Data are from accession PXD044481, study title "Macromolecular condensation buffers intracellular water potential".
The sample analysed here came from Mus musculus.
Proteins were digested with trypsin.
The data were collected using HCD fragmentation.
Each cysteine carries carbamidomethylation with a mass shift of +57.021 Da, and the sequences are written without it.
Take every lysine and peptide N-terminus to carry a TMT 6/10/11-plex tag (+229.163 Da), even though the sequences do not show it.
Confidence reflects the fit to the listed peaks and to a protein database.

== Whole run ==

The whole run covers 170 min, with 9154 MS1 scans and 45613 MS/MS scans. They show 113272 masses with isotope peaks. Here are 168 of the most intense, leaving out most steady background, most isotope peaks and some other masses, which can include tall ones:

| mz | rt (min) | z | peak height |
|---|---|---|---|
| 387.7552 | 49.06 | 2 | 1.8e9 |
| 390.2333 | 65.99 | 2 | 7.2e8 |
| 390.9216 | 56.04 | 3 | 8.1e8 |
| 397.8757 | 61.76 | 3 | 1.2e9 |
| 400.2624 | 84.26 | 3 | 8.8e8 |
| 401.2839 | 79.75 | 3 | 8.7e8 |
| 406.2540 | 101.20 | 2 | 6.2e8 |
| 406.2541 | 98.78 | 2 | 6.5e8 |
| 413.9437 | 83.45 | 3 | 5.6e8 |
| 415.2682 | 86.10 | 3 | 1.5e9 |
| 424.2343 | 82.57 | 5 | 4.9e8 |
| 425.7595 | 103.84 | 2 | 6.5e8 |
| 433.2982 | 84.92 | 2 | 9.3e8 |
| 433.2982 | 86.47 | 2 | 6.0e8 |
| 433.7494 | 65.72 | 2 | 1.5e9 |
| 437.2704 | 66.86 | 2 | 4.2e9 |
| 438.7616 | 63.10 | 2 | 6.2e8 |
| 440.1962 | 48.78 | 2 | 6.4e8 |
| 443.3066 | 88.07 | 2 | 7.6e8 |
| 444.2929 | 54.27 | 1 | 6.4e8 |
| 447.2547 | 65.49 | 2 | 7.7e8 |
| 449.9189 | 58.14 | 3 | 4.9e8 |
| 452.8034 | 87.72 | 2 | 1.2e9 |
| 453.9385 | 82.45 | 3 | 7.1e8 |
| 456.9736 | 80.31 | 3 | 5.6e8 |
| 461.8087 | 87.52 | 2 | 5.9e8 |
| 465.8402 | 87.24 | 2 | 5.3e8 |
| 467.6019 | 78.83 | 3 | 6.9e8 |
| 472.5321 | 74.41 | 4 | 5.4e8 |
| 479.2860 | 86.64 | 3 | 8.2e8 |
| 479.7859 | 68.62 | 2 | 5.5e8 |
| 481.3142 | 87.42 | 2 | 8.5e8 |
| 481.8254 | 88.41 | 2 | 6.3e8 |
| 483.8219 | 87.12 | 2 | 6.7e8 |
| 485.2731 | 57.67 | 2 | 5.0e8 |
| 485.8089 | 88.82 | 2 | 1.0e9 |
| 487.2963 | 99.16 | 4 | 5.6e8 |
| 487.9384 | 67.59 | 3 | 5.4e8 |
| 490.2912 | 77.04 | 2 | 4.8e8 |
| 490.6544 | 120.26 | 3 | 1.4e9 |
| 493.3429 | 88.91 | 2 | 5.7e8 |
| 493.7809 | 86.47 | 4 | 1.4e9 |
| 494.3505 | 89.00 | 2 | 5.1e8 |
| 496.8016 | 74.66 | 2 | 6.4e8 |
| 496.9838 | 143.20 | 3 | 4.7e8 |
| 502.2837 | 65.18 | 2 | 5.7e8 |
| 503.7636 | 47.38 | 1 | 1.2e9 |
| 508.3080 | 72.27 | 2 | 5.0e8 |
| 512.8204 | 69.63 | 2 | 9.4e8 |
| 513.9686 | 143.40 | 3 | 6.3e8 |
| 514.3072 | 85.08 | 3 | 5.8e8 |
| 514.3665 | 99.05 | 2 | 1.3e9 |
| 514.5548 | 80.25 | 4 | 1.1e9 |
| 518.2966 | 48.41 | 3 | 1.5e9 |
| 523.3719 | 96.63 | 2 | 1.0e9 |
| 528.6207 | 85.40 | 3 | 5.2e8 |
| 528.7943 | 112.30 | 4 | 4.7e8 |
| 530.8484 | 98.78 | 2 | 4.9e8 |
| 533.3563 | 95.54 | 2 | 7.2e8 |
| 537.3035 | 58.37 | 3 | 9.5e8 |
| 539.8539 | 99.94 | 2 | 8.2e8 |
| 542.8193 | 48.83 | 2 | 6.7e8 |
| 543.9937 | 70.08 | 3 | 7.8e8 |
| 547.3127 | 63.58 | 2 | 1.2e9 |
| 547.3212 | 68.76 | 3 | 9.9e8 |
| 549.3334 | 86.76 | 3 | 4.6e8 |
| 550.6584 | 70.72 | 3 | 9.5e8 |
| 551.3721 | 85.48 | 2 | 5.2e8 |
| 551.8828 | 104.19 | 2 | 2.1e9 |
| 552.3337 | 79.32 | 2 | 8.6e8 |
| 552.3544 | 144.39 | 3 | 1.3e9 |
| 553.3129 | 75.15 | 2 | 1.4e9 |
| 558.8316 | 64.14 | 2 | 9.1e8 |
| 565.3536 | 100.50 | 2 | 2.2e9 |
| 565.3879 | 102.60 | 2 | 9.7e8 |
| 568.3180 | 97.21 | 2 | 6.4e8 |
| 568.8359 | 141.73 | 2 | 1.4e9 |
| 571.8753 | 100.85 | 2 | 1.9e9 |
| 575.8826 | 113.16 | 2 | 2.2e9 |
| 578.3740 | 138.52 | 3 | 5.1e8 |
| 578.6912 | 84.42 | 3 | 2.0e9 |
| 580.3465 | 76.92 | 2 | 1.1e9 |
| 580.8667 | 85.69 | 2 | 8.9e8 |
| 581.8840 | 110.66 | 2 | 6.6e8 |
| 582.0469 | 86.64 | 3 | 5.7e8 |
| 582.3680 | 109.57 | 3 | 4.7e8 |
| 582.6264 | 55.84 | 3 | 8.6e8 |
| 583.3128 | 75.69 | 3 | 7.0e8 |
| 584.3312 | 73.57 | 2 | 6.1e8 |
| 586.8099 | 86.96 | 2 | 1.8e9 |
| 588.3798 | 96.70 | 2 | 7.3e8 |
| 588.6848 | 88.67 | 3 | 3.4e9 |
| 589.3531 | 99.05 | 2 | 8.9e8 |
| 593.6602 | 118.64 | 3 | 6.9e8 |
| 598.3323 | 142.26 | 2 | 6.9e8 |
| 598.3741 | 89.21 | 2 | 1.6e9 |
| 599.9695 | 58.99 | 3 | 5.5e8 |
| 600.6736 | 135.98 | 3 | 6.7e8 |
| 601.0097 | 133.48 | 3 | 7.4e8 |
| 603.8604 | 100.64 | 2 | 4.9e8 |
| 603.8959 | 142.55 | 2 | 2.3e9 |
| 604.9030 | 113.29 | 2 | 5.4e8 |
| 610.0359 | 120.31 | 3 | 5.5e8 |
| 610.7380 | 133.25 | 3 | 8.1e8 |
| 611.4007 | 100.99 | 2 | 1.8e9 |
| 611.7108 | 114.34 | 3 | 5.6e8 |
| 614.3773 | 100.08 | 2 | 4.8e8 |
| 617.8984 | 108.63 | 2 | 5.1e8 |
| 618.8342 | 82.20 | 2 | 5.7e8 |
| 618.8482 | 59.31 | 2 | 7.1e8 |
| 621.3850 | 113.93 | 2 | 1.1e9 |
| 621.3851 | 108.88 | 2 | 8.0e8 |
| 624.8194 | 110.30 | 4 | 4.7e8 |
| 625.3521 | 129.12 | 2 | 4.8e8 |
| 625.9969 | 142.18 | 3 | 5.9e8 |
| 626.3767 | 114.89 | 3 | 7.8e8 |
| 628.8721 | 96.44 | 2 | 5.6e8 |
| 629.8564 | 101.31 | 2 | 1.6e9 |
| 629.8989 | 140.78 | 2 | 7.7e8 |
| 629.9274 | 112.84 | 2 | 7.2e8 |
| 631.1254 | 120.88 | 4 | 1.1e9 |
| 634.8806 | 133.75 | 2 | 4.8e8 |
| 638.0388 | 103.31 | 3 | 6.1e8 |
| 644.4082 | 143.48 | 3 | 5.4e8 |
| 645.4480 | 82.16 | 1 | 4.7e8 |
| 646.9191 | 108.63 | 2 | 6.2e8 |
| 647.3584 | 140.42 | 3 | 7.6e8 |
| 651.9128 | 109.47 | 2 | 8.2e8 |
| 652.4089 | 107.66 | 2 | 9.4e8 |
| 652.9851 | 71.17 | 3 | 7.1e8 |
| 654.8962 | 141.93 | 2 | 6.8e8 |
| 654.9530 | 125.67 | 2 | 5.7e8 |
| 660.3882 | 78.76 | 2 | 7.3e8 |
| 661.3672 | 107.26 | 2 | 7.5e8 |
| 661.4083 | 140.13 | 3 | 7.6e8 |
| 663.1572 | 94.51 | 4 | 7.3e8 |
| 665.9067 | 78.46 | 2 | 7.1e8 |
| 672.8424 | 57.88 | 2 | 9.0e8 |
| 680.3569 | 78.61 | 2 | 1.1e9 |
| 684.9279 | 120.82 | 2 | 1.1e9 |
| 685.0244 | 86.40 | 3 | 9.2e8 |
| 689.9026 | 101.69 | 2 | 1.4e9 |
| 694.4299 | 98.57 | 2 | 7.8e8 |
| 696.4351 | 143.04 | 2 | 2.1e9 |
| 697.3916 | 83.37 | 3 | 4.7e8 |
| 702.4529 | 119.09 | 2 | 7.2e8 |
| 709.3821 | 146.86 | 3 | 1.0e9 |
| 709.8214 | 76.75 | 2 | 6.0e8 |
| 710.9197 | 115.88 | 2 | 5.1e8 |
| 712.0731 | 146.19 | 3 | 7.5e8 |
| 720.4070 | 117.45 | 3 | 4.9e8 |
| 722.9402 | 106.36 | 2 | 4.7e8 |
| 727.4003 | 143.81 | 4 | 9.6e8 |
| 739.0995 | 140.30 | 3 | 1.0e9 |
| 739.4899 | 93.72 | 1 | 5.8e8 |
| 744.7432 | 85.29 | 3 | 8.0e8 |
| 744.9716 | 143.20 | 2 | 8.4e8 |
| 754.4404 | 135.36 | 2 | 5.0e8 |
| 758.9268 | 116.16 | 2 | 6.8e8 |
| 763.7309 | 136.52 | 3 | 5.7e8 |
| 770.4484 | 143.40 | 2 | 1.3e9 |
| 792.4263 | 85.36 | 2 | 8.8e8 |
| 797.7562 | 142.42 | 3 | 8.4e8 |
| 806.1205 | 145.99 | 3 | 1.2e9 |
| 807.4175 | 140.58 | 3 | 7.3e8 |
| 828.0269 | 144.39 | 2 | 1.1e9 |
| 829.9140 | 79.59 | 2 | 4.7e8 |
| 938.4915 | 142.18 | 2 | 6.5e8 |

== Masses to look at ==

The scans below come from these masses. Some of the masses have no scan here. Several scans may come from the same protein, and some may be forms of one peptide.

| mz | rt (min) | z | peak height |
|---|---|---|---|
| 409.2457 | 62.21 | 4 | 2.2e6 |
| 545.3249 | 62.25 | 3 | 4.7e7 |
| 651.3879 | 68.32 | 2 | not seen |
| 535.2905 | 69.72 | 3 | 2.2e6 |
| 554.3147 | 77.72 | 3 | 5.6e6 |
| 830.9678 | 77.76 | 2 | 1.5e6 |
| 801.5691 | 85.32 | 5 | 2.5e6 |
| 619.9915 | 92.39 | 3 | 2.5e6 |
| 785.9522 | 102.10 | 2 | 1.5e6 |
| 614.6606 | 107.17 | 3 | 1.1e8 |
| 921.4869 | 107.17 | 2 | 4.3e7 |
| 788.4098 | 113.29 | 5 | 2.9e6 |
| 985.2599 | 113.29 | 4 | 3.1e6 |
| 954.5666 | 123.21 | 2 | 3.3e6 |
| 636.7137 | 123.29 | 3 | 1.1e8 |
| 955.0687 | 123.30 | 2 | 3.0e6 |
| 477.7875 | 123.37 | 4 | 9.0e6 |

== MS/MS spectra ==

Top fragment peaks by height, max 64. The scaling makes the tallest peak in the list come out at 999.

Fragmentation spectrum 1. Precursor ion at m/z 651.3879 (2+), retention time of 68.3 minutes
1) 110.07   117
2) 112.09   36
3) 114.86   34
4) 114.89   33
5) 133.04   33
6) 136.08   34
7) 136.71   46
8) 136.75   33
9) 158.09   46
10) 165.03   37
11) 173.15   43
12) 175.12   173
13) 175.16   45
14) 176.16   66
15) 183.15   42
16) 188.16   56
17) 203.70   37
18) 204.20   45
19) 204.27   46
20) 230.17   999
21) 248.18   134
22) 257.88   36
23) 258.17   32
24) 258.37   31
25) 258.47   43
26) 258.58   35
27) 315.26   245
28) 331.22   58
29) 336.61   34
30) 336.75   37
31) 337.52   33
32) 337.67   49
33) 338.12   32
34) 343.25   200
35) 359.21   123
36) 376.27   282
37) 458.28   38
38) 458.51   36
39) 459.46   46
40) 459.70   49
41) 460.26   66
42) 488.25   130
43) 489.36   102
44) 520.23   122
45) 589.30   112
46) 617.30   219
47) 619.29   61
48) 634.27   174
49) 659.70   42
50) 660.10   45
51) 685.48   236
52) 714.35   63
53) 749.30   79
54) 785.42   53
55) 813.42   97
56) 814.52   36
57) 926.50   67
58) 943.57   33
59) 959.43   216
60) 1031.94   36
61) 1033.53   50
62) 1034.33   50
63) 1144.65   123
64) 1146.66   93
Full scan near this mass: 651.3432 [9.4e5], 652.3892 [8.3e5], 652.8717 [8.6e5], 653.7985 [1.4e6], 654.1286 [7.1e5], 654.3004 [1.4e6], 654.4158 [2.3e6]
What each peak is:
376.27	y1
489.36	y2
685.48	y4
814.52	y5
943.57	y6
359.21	b1
488.25	b2
617.30	b3
714.35	b4
813.42	b5
926.50	b6
331.22	a1
460.26	a2
589.30	a3
785.42	a5
230.17	cleaved tag
What it could be:
- EEEPVIK (prob. 99%)
Protein: Autophagy-related protein 2 homolog B (Atg2b, Q80XK6)

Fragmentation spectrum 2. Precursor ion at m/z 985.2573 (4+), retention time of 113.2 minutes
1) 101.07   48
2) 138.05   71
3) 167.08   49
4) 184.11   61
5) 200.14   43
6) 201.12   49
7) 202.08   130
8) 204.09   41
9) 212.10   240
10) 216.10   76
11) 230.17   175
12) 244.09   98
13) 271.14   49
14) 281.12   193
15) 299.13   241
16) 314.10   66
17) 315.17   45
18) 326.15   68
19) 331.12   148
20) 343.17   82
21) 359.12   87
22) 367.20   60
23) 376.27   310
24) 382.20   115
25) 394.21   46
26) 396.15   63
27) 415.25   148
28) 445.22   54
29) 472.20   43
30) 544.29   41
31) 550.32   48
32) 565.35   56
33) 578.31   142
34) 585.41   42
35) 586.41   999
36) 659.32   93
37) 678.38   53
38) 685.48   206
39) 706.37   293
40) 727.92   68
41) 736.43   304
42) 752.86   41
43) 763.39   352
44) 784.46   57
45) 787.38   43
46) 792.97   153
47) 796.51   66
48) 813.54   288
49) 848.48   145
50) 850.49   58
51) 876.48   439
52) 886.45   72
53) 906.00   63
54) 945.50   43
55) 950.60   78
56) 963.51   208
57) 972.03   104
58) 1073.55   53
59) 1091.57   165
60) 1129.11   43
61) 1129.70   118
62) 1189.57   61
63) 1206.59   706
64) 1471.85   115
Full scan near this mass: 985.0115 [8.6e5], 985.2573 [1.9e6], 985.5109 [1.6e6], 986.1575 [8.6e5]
What each peak is:
376.27	y1
586.41	y3
685.48	y4
813.54	y5
950.60	y6
550.32	y12+++
415.25	b2
578.31	b3
706.37	b4
763.39	b5
876.48	b6
963.51	b7
1091.57	b8
1206.59	b9
796.51	y5-NH3
1471.85	y11-CH4SO
945.50	b7-H2O
1073.55	b8-H2O
1189.57	b9-NH3
678.38	a4
848.48	a6
184.11	PN-CO internal
201.12	LS internal
202.08	NS internal
212.10	PN internal
216.10	SQ internal
244.09	QD internal
281.12	PNS-H2O internal
299.13	PNS internal
315.17	NSL internal
326.15	PNN internal
331.12	SQD internal
359.12	DQD internal
472.20	LDQD internal
101.07	immonium Q
230.17	cleaved tag
What it could be:
- GQYQGLSQDPNSLSNLDQDLPNNM[Oxidation]IHQVPIK (prob. 90%)
Protein: UDP-glucose:glycoprotein glucosyltransferase 1 (Uggt1, Q6P5E4)

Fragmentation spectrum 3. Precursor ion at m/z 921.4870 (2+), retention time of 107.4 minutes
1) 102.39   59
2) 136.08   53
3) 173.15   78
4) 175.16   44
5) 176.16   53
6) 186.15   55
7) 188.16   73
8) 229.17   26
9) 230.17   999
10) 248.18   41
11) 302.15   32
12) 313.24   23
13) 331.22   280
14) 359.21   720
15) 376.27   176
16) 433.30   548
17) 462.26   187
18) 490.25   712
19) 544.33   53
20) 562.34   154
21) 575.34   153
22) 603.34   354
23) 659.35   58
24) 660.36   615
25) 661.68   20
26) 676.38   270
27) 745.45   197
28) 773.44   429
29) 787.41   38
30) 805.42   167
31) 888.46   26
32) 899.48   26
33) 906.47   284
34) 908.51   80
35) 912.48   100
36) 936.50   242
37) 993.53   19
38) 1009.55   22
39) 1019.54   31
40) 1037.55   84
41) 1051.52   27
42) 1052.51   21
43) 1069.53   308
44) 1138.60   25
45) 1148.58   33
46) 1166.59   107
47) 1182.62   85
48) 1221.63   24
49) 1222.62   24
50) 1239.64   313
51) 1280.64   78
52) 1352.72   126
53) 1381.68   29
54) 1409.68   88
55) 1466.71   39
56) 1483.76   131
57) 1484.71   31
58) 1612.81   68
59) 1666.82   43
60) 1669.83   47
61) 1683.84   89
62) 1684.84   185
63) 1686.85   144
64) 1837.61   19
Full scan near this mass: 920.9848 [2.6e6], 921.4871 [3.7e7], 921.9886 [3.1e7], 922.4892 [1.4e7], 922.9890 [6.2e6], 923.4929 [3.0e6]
What each peak is:
376.27	y1
433.30	y2
562.34	y3
676.38	y4
805.42	y5
906.47	y6
1069.53	y7
1182.62	y8
1239.64	y9
1352.72	y10
1483.76	y11
359.21	b1
490.25	b2
603.34	b3
660.36	b4
773.44	b5
936.50	b6
1037.55	b7
1166.59	b8
1280.64	b9
1409.68	b10
1466.71	b11
544.33	y3-H2O
659.35	y4-NH3
787.41	y5-H2O
888.46	y6-H2O
1051.52	y7-H2O
1052.51	y7-NH3
1221.63	y9-H2O
1222.62	y9-NH3
1019.54	b7-H2O
1148.58	b8-H2O
331.22	a1
462.26	a2
575.34	a3
745.45	a5
908.51	a6
1009.55	a7
1138.60	a8
1381.68	a10
912.48	parent-H2O++
302.15	MLG internal
136.08	immonium Y
230.17	cleaved tag
What it could be:
- EMLGLYTENEGK (prob. 99%)
Protein: a variant or close relative of Heat shock 70 kDa protein 4 (Hspa4, Q61316)

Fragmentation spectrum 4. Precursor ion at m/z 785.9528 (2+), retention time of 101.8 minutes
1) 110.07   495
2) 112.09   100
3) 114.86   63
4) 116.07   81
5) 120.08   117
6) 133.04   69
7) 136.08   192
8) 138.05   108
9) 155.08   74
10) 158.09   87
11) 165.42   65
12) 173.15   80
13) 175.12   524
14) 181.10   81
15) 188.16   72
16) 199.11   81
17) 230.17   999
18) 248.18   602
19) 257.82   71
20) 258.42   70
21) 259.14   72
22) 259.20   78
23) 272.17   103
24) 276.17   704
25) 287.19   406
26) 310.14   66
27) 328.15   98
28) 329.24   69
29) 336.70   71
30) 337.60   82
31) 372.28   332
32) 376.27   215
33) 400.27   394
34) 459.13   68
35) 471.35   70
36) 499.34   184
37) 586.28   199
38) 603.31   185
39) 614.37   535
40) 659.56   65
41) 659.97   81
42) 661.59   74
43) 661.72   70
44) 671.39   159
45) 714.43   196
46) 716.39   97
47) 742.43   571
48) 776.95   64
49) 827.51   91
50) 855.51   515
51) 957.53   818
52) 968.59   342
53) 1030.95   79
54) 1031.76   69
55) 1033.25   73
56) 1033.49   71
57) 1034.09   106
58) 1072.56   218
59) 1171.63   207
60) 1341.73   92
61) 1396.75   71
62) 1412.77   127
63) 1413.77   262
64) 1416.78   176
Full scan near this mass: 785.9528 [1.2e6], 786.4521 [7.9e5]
What each peak is:
175.12	y1
276.17	y2
603.31	y5
716.39	y6
957.53	y9
1072.56	y10
1171.63	y11
287.19	b1
400.27	b2
499.34	b3
614.37	b4
671.39	b5
742.43	b6
855.51	b7
968.59	b8
158.09	y1-NH3
259.14	y2-NH3
586.28	y5-NH3
259.20	a1
372.28	a2
471.35	a3
714.43	a6
827.51	a7
776.95	parent-H2O++
181.10	PT-H2O internal
199.11	PT internal
310.14	PTE-H2O internal
328.15	PTE internal
112.09	immonium R-NH3
230.17	cleaved tag
What it could be:
- GIVDGAILPTETR (prob. 99%)
Protein: Autophagy-related protein 2 homolog B (Atg2b, Q80XK6)

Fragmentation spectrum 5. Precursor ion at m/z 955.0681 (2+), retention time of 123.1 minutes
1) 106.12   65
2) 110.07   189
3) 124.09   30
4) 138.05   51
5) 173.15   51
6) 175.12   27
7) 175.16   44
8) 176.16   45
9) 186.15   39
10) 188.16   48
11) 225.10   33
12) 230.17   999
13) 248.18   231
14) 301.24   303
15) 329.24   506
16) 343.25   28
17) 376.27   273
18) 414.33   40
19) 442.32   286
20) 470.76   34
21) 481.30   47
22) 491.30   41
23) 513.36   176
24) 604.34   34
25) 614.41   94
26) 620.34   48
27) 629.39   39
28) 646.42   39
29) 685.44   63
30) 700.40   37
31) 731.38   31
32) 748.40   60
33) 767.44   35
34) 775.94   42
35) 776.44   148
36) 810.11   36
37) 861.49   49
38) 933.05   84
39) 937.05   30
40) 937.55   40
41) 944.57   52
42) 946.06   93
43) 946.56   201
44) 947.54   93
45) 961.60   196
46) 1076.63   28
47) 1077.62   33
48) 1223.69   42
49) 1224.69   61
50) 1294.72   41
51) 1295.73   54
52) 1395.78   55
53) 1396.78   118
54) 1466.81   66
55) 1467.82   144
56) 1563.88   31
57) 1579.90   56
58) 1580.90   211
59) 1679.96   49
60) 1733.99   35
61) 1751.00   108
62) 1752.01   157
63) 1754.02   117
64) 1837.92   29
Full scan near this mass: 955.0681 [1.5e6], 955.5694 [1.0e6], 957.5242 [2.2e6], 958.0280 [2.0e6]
What each peak is:
376.27	y1
646.42	y4
961.60	y7
481.30	y7++
1076.63	y8
1223.69	y9
1294.72	y10
1395.78	y11
1466.81	y12
1579.90	y13
329.24	b1
442.32	b2
513.36	b3
614.41	b4
685.44	b5
947.54	b7
629.39	y4-NH3
944.57	y7-NH3
301.24	a1
414.33	a2
946.06	parent-NH3++
230.17	cleaved tag
946.56	parent-NH3++ isotope
1077.62	y8 isotope
1224.69	y9 isotope
1295.73	y10 isotope
1396.78	y11 isotope
1467.82	y12 isotope
1580.90	y13 isotope
What it could be:
- VLATAFDTTLGGRK picked at isotope +1 (prob. 99%)
Protein: Heat shock 70 kDa protein 4 (Hspa4, Q61316)

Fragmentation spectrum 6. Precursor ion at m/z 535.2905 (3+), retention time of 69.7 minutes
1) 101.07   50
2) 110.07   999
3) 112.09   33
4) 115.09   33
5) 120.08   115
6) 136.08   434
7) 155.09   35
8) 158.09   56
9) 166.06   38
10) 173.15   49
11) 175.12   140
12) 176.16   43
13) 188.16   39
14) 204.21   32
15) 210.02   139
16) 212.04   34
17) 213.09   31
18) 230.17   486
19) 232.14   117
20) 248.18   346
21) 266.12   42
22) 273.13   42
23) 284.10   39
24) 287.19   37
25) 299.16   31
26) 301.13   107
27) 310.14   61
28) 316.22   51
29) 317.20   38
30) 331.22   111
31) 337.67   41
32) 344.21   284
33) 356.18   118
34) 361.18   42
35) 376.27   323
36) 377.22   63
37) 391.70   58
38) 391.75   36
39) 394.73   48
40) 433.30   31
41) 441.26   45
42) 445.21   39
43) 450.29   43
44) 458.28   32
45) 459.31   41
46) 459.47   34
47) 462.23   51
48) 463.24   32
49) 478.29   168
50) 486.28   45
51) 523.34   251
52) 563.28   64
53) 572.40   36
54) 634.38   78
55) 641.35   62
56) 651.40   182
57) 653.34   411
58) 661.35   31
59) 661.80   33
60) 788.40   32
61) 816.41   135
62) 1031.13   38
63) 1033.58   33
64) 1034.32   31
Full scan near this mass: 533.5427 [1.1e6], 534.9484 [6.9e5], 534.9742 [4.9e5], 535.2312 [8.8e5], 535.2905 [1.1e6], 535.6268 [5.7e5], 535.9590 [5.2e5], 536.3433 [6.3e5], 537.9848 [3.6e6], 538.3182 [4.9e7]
What each peak is:
376.27	y1
523.34	y2
651.40	y3
394.73	y4++
344.21	b1
441.26	b2
653.34	b4
816.41	b5
634.38	y3-NH3
316.22	a1
213.09	PD internal
266.12	HQ internal
273.13	YH-CO internal
301.13	YH internal
310.14	PPD internal
101.07	immonium Q
110.07	immonium H
120.08	immonium F
136.08	immonium Y
230.17	cleaved tag
What it could be:
- NPPDYHQFK (prob. 99%)
Protein: tRNA-specific adenosine deaminase 1 (Adat1, Q9JHI2)

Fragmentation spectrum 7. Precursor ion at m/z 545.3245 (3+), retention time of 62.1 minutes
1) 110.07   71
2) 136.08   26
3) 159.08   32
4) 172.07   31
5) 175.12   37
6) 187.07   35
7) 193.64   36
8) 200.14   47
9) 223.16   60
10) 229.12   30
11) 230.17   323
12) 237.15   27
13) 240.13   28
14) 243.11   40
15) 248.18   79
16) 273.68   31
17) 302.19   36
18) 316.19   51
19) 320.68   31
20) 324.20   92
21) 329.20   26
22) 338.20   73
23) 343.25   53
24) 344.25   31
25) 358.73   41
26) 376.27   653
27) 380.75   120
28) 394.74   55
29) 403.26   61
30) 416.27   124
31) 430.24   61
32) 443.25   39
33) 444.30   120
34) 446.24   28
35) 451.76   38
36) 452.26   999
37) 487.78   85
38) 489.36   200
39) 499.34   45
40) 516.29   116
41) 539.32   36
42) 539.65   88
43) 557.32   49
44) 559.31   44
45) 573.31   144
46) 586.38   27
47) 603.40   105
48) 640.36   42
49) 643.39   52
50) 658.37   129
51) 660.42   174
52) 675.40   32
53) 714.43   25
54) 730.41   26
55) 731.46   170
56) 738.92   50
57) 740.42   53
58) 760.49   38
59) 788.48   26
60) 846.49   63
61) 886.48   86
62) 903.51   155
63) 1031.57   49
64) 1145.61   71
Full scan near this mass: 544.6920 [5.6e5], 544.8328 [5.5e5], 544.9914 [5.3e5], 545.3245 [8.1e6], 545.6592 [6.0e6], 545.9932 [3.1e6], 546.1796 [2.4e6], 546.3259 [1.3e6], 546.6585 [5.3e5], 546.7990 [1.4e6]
What each peak is:
376.27	y1
489.36	y2
603.40	y3
660.42	y4
731.46	y5
846.49	y6
193.64	b1++
237.15	b2++
675.40	b4
338.20	b4++
788.48	b5
394.74	b5++
903.51	b6
452.26	b6++
487.78	b7++
1031.57	b8
516.29	b8++
1145.61	b9
573.31	b9++
586.38	y3-NH3
643.39	y4-NH3
714.43	y5-NH3
557.32	b3-NH3
658.37	b4-NH3
329.20	b4-H2O++
886.48	b6-NH3
443.25	b6-H2O++
760.49	a5
539.32	parent-H2O+++
539.65	parent-NH3+++
159.08	DA-CO internal
172.07	GN internal
187.07	DA internal
229.12	LD internal
243.11	AGN internal
230.17	cleaved tag
What it could be:
- RSTTLDAGNIK (prob. 99%)
Protein: Pre-mRNA-processing factor 40 homolog A (Prpf40a, Q9R1C7)

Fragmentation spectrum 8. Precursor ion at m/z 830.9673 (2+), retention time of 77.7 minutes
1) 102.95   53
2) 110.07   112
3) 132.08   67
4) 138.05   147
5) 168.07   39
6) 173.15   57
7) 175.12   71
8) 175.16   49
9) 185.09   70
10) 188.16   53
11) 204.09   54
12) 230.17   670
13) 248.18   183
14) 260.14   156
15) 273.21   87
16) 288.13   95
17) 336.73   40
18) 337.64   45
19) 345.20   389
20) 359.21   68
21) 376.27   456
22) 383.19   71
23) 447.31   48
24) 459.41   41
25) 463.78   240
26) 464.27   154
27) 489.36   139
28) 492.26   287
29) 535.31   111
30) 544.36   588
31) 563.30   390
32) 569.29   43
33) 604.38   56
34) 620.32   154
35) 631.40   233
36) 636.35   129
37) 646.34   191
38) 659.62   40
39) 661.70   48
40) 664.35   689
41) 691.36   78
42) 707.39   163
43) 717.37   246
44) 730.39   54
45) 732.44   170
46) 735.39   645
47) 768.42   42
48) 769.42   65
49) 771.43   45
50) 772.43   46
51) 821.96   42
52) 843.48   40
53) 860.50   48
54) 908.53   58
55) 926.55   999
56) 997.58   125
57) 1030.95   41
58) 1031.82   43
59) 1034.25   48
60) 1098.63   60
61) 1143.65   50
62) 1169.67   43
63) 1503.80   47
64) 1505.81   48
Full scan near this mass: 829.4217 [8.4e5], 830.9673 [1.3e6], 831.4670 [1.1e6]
What each peak is:
376.27	y1
447.31	y2
544.36	y3
631.40	y4
732.44	y5
926.55	y7
463.78	y7++
997.58	y8
1098.63	y9
1169.67	y10
345.20	b1
492.26	b2
563.30	b3
664.35	b4
735.39	b5
908.53	y7-H2O
646.34	b4-H2O
717.37	b5-H2O
464.27	a2
535.31	a3
636.35	a4
707.39	a5
821.96	parent-H2O++
185.09	SP internal
383.19	PPTS internal
230.17	cleaved tag
What it could be:
- DFATAPPTSPAK (prob. 99%)
Protein: Autophagy-related protein 2 homolog B (Atg2b, Q80XK6)

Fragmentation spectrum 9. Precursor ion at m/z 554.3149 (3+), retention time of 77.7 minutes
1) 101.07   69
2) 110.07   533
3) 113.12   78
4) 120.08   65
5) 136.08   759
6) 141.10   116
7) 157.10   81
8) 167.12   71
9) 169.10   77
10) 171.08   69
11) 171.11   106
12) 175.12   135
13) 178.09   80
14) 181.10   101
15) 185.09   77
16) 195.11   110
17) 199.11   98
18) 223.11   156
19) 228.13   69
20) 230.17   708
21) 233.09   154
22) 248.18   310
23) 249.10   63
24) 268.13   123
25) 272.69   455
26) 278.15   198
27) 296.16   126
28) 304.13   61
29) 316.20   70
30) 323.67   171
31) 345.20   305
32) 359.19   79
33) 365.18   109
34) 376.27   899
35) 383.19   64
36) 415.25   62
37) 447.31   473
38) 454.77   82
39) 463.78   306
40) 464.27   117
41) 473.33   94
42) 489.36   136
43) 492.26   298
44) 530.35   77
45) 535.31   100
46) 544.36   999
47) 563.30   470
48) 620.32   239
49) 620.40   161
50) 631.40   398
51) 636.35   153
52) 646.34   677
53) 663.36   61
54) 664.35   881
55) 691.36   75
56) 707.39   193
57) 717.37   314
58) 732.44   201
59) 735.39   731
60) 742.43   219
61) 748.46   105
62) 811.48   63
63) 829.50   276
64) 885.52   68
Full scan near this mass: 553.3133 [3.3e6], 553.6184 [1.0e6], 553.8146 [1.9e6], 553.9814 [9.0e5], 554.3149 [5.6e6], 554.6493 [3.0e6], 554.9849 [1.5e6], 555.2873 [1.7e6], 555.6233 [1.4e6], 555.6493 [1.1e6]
The same neutral mass as scan 8, in a different charge state and at about the same time. The peaks in common include that scan's b4, b5, y1, y2, y3, y4, y5 and y7++.
What each peak is:
376.27	y1
447.31	y2
544.36	y3
272.69	y3++
631.40	y4
316.20	y4++
732.44	y5
829.50	y6
415.25	y6++
463.78	y7++
345.20	b1
492.26	b2
563.30	b3
664.35	b4
735.39	b5
811.48	y6-H2O
454.77	y7-H2O++
646.34	b4-H2O
717.37	b5-H2O
464.27	a2
535.31	a3
636.35	a4
707.39	a5
141.10	AP-CO internal
157.10	SP-CO internal
167.12	PP-CO internal
169.10	AP internal
171.11	PT-CO internal
181.10	PT-H2O internal
185.09	SP internal
195.11	PP internal
199.11	PT internal
278.15	PPT-H2O internal
296.16	PPT internal
383.19	PPTS internal
120.08	immonium F
230.17	cleaved tag
What it could be:
- DFATAPPTSPAK (prob. 99%)
Protein: Autophagy-related protein 2 homolog B (Atg2b, Q80XK6)

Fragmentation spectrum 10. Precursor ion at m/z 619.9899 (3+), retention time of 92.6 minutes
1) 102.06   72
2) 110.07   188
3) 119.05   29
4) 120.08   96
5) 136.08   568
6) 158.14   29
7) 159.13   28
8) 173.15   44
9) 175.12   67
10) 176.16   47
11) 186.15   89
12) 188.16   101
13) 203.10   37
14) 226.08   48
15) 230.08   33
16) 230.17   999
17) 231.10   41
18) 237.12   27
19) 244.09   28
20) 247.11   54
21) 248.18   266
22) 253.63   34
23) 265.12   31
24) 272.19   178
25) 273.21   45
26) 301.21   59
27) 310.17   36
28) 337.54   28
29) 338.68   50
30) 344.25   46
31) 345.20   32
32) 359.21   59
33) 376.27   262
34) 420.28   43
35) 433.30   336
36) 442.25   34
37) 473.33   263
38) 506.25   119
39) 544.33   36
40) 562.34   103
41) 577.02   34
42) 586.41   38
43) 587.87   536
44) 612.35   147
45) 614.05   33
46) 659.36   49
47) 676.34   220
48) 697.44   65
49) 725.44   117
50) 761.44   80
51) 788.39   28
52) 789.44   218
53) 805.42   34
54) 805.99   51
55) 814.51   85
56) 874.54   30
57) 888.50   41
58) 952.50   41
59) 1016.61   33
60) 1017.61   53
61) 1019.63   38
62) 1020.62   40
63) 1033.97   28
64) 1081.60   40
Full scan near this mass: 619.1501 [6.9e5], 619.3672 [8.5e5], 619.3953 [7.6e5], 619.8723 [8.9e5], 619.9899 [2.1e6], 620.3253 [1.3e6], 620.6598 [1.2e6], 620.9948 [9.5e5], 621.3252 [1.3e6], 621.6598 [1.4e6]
Compared with scan 3, this peptide measures about 15.99 Da heavier. The peaks in common include scan 3's b1, y1, y2, y3 and y5. Moved by the same mass: that scan's b2 to 506.25, b5 to 789.44, b6 to 952.50.
What each peak is:
376.27	y1
433.30	y2
562.34	y3
805.42	y5
359.21	b1
506.25	b2
789.44	b5
952.50	b6
544.33	y3-H2O
659.36	y4-NH3
788.39	y5-NH3
442.25	b2-CH4SO
612.35	b4-CH4SO
725.44	b5-CH4SO
888.50	b6-CH4SO
761.44	a5
102.06	immonium E
136.08	immonium Y
230.17	cleaved tag
What it could be:
- EM[Oxidation]LGLYTENEGK (prob. 99%)
Protein: a variant or close relative of Heat shock 70 kDa protein 4 (Hspa4, Q61316)

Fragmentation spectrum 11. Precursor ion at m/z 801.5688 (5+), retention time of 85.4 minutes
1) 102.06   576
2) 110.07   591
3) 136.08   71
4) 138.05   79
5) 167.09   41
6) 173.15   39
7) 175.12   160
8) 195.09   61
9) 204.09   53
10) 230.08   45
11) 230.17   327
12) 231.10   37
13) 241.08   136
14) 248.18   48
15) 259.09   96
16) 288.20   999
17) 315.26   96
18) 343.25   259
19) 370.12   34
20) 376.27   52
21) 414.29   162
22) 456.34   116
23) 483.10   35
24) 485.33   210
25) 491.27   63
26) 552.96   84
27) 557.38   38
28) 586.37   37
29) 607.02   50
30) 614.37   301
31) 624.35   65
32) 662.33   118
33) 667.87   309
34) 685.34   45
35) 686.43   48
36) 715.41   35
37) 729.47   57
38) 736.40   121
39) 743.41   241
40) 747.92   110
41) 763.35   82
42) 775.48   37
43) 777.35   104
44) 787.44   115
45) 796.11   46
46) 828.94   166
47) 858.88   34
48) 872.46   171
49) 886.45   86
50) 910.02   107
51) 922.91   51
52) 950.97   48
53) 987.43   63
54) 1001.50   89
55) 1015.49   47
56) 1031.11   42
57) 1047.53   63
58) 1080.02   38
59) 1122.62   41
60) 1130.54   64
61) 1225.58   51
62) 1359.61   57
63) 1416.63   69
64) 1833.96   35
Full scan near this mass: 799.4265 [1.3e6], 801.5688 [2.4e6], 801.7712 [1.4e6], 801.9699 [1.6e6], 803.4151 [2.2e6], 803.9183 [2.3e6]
What each peak is:
175.12	y1
288.20	y2
662.33	y5
777.35	y6
624.35	y8++
667.87	y9++
736.40	y10++
491.27	y10+++
828.94	y13++
552.96	y13+++
886.45	y14++
950.97	y15++
1015.49	y16++
1080.02	y17++
1225.58	y19++
343.25	b1
414.29	b2
485.33	b3
614.37	b4
743.41	b5
872.46	b6
1001.50	b7
1130.54	b8
1359.61	b10
1416.63	b11
858.88	b13++
922.91	b14++
987.43	b15++
315.26	a1
586.37	a4
715.41	a5
167.09	GH-CO internal
195.09	GH internal
230.08	ND internal
231.10	EE-CO internal
241.08	EE-H2O internal
259.09	EE internal
102.06	immonium E
110.07	immonium H
136.08	immonium Y
230.17	cleaved tag
What it could be:
- IAAEEEEENDGHYQEEEDGGAHSLKDVCDLR picked at isotope +1 (prob. 99%)
Protein: Autophagy-related protein 2 homolog B (Atg2b, Q80XK6)

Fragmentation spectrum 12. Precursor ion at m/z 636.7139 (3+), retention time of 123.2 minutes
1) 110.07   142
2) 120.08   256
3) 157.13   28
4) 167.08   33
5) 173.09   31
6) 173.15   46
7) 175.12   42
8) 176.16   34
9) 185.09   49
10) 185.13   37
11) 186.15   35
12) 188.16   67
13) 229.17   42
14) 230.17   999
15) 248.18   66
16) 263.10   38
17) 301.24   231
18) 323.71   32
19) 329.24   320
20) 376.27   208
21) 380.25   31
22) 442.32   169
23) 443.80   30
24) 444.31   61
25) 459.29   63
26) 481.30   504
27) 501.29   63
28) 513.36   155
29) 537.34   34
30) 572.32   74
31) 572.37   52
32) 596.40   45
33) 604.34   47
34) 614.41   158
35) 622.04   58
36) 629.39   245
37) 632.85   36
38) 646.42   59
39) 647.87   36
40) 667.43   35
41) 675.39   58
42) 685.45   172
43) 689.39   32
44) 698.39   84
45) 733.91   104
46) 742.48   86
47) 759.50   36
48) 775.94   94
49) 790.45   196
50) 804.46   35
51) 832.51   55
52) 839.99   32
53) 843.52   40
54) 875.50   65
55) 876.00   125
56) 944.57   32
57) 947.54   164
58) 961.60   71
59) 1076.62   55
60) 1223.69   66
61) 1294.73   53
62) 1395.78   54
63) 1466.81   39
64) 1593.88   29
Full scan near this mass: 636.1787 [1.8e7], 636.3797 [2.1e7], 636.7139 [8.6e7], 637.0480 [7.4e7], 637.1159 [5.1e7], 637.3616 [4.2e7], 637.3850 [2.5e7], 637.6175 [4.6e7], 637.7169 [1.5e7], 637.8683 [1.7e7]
What each peak is:
376.27	y1
646.42	y4
323.71	y4++
759.50	y5
380.25	y5++
961.60	y7
481.30	y7++
1076.62	y8
1223.69	y9
1294.73	y10
647.87	y10++
1395.78	y11
698.39	y11++
1466.81	y12
733.91	y12++
790.45	y13++
329.24	b1
442.32	b2
513.36	b3
614.41	b4
685.45	b5
832.51	b6
947.54	b7
572.37	y3-NH3
629.39	y4-NH3
742.48	y5-NH3
843.52	y6-NH3
944.57	y7-NH3
689.39	y11-H2O++
596.40	b4-H2O
667.43	b5-H2O
301.24	a1
157.13	LA-CO internal
173.09	AT internal
185.13	LA internal
263.10	FD internal
120.08	immonium F
230.17	cleaved tag
What it could be:
- VLATAFDTTLGGRK (prob. 99%)
Protein: Heat shock 70 kDa protein 4 (Hspa4, Q61316)

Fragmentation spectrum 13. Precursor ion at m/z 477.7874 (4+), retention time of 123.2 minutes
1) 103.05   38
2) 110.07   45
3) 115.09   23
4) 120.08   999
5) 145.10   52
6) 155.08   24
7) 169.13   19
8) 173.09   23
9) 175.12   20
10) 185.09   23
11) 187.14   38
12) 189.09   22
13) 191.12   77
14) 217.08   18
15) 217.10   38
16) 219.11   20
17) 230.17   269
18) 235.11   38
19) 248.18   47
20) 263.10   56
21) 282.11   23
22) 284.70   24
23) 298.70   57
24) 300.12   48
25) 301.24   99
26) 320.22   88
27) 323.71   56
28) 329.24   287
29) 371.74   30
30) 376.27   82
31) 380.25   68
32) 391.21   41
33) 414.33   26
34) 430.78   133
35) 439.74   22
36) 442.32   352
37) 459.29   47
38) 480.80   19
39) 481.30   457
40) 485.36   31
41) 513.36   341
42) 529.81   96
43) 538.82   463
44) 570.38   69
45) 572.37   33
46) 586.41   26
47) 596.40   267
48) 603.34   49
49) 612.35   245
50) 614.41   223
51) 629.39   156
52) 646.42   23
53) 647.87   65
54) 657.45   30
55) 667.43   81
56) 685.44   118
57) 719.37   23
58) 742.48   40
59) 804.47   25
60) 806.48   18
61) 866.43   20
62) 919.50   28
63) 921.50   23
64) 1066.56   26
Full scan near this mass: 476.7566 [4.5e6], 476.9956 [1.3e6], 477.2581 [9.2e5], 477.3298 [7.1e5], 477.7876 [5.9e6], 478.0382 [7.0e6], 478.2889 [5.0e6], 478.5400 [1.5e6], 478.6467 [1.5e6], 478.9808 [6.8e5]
The same neutral mass as scan 12, at another charge and at about the same time. Shared peaks include that scan's b4, b5, y1, y4, y4++, y5++, y7++ and y10++.
What each peak is:
376.27	y1
646.42	y4
323.71	y4++
380.25	y5++
430.78	y6++
481.30	y7++
538.82	y8++
612.35	y9++
647.87	y10++
329.24	b1
442.32	b2
513.36	b3
614.41	b4
685.44	b5
572.37	y3-NH3
629.39	y4-NH3
742.48	y5-NH3
371.74	y5-NH3++
529.81	y8-H2O++
603.34	y9-H2O++
596.40	b4-H2O
667.43	b5-H2O
301.24	a1
414.33	a2
485.36	a3
586.41	a4
657.45	a5
145.10	AT-CO internal
155.08	AT-H2O internal
173.09	AT internal
189.09	DT-CO internal
191.12	AF-CO internal
217.08	DT internal
219.11	AF internal
235.11	FD-CO internal
263.10	FD internal
120.08	immonium F
230.17	cleaved tag
What it could be:
- VLATAFDTTLGGRK (prob. 99%)
Protein: Heat shock 70 kDa protein 4 (Hspa4, Q61316)

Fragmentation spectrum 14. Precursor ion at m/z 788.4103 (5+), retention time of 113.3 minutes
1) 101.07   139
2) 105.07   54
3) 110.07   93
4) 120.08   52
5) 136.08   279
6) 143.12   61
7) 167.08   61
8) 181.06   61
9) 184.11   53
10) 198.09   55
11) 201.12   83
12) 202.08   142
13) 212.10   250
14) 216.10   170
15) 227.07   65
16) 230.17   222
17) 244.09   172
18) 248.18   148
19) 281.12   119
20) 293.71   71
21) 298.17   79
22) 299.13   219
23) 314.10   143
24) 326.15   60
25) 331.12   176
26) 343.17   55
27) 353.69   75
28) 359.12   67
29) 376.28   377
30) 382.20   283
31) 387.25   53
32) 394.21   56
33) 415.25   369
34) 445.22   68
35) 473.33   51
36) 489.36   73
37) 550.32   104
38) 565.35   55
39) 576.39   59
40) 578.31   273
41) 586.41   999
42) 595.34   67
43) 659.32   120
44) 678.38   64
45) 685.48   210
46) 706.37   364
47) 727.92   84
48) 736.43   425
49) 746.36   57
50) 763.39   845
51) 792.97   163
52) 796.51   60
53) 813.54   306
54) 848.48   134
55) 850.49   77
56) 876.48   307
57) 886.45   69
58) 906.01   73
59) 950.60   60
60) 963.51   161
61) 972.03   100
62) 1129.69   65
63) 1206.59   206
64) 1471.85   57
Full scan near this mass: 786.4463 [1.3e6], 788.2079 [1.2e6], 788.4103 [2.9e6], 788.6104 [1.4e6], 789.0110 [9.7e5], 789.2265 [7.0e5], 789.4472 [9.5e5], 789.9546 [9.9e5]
Same neutral mass as scan 2, in a different charge state and at about the same time. Recurring here: that scan's b7, b9, y1, y3, y4, y5, y6 and y12+++.
What each peak is:
376.28	y1
489.36	y2
586.41	y3
293.71	y3++
685.48	y4
813.54	y5
950.60	y6
550.32	y12+++
415.25	b2
578.31	b3
706.37	b4
763.39	b5
876.48	b6
963.51	b7
1206.59	b9
796.51	y5-NH3
1471.85	y11-CH4SO
746.36	b5-NH3
387.25	a2
678.38	a4
848.48	a6
184.11	PN-CO internal
198.09	SQ-H2O internal
201.12	LS internal
202.08	NS internal
212.10	PN internal
216.10	SQ internal
244.09	QD internal
281.12	PNS-H2O internal
299.13	PNS internal
326.15	PNN internal
331.12	SQD internal
359.12	DQD internal
101.07	immonium Q
110.07	immonium H
136.08	immonium Y
230.17	cleaved tag
What it could be:
- GQYQGLSQDPNSLSNLDQDLPNNM[Oxidation]IHQVPIK (prob. 90%)
Protein: UDP-glucose:glycoprotein glucosyltransferase 1 (Uggt1, Q6P5E4)

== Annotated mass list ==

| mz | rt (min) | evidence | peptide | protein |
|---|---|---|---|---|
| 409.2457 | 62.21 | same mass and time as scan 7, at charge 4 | RSTTLDAGNIK | Prpf40a |
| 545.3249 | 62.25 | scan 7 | RSTTLDAGNIK | Prpf40a |
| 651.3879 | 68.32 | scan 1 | EEEPVIK | Atg2b |
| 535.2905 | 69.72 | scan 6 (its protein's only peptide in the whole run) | NPPDYHQFK | Adat1 (rests on one peptide) |
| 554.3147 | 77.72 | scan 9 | DFATAPPTSPAK | Atg2b |
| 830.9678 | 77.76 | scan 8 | DFATAPPTSPAK | Atg2b |
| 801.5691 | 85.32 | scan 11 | IAAEEEEENDGHYQEEEDGGAHSLKDVCDLR picked at isotope +1 | Atg2b |
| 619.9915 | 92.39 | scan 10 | EM[Oxidation]LGLYTENEGK | a variant or close relative of Hspa4 |
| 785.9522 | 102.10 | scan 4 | GIVDGAILPTETR | Atg2b |
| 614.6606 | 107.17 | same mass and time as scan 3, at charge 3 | EMLGLYTENEGK | a variant or close relative of Hspa4 |
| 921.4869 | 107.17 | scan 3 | EMLGLYTENEGK | a variant or close relative of Hspa4 |
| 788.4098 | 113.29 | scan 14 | GQYQGLSQDPNSLSNLDQDLPNNM[Oxidation]IHQVPIK | Uggt1 |
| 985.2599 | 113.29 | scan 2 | GQYQGLSQDPNSLSNLDQDLPNNM[Oxidation]IHQVPIK | Uggt1 |
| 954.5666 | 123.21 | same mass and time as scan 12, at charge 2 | VLATAFDTTLGGRK | Hspa4 |
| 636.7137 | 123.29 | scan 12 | VLATAFDTTLGGRK | Hspa4 |
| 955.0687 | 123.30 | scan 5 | VLATAFDTTLGGRK picked at isotope +1 | Hspa4 |
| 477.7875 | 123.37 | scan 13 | VLATAFDTTLGGRK | Hspa4 |

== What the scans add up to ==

- Scans 1, 4, 8, 9 and 11: 4 peptides of Autophagy-related protein 2 homolog B (Atg2b, Q80XK6). These scans cover residues 863-893, 1120-1132, 1504-1510 and 1563-1574 of its 2075 residues.
- Scans 3, 5, 10, 12 and 13: 2 peptides of Heat shock 70 kDa protein 4 (Hspa4, Q61316) or of its close relatives.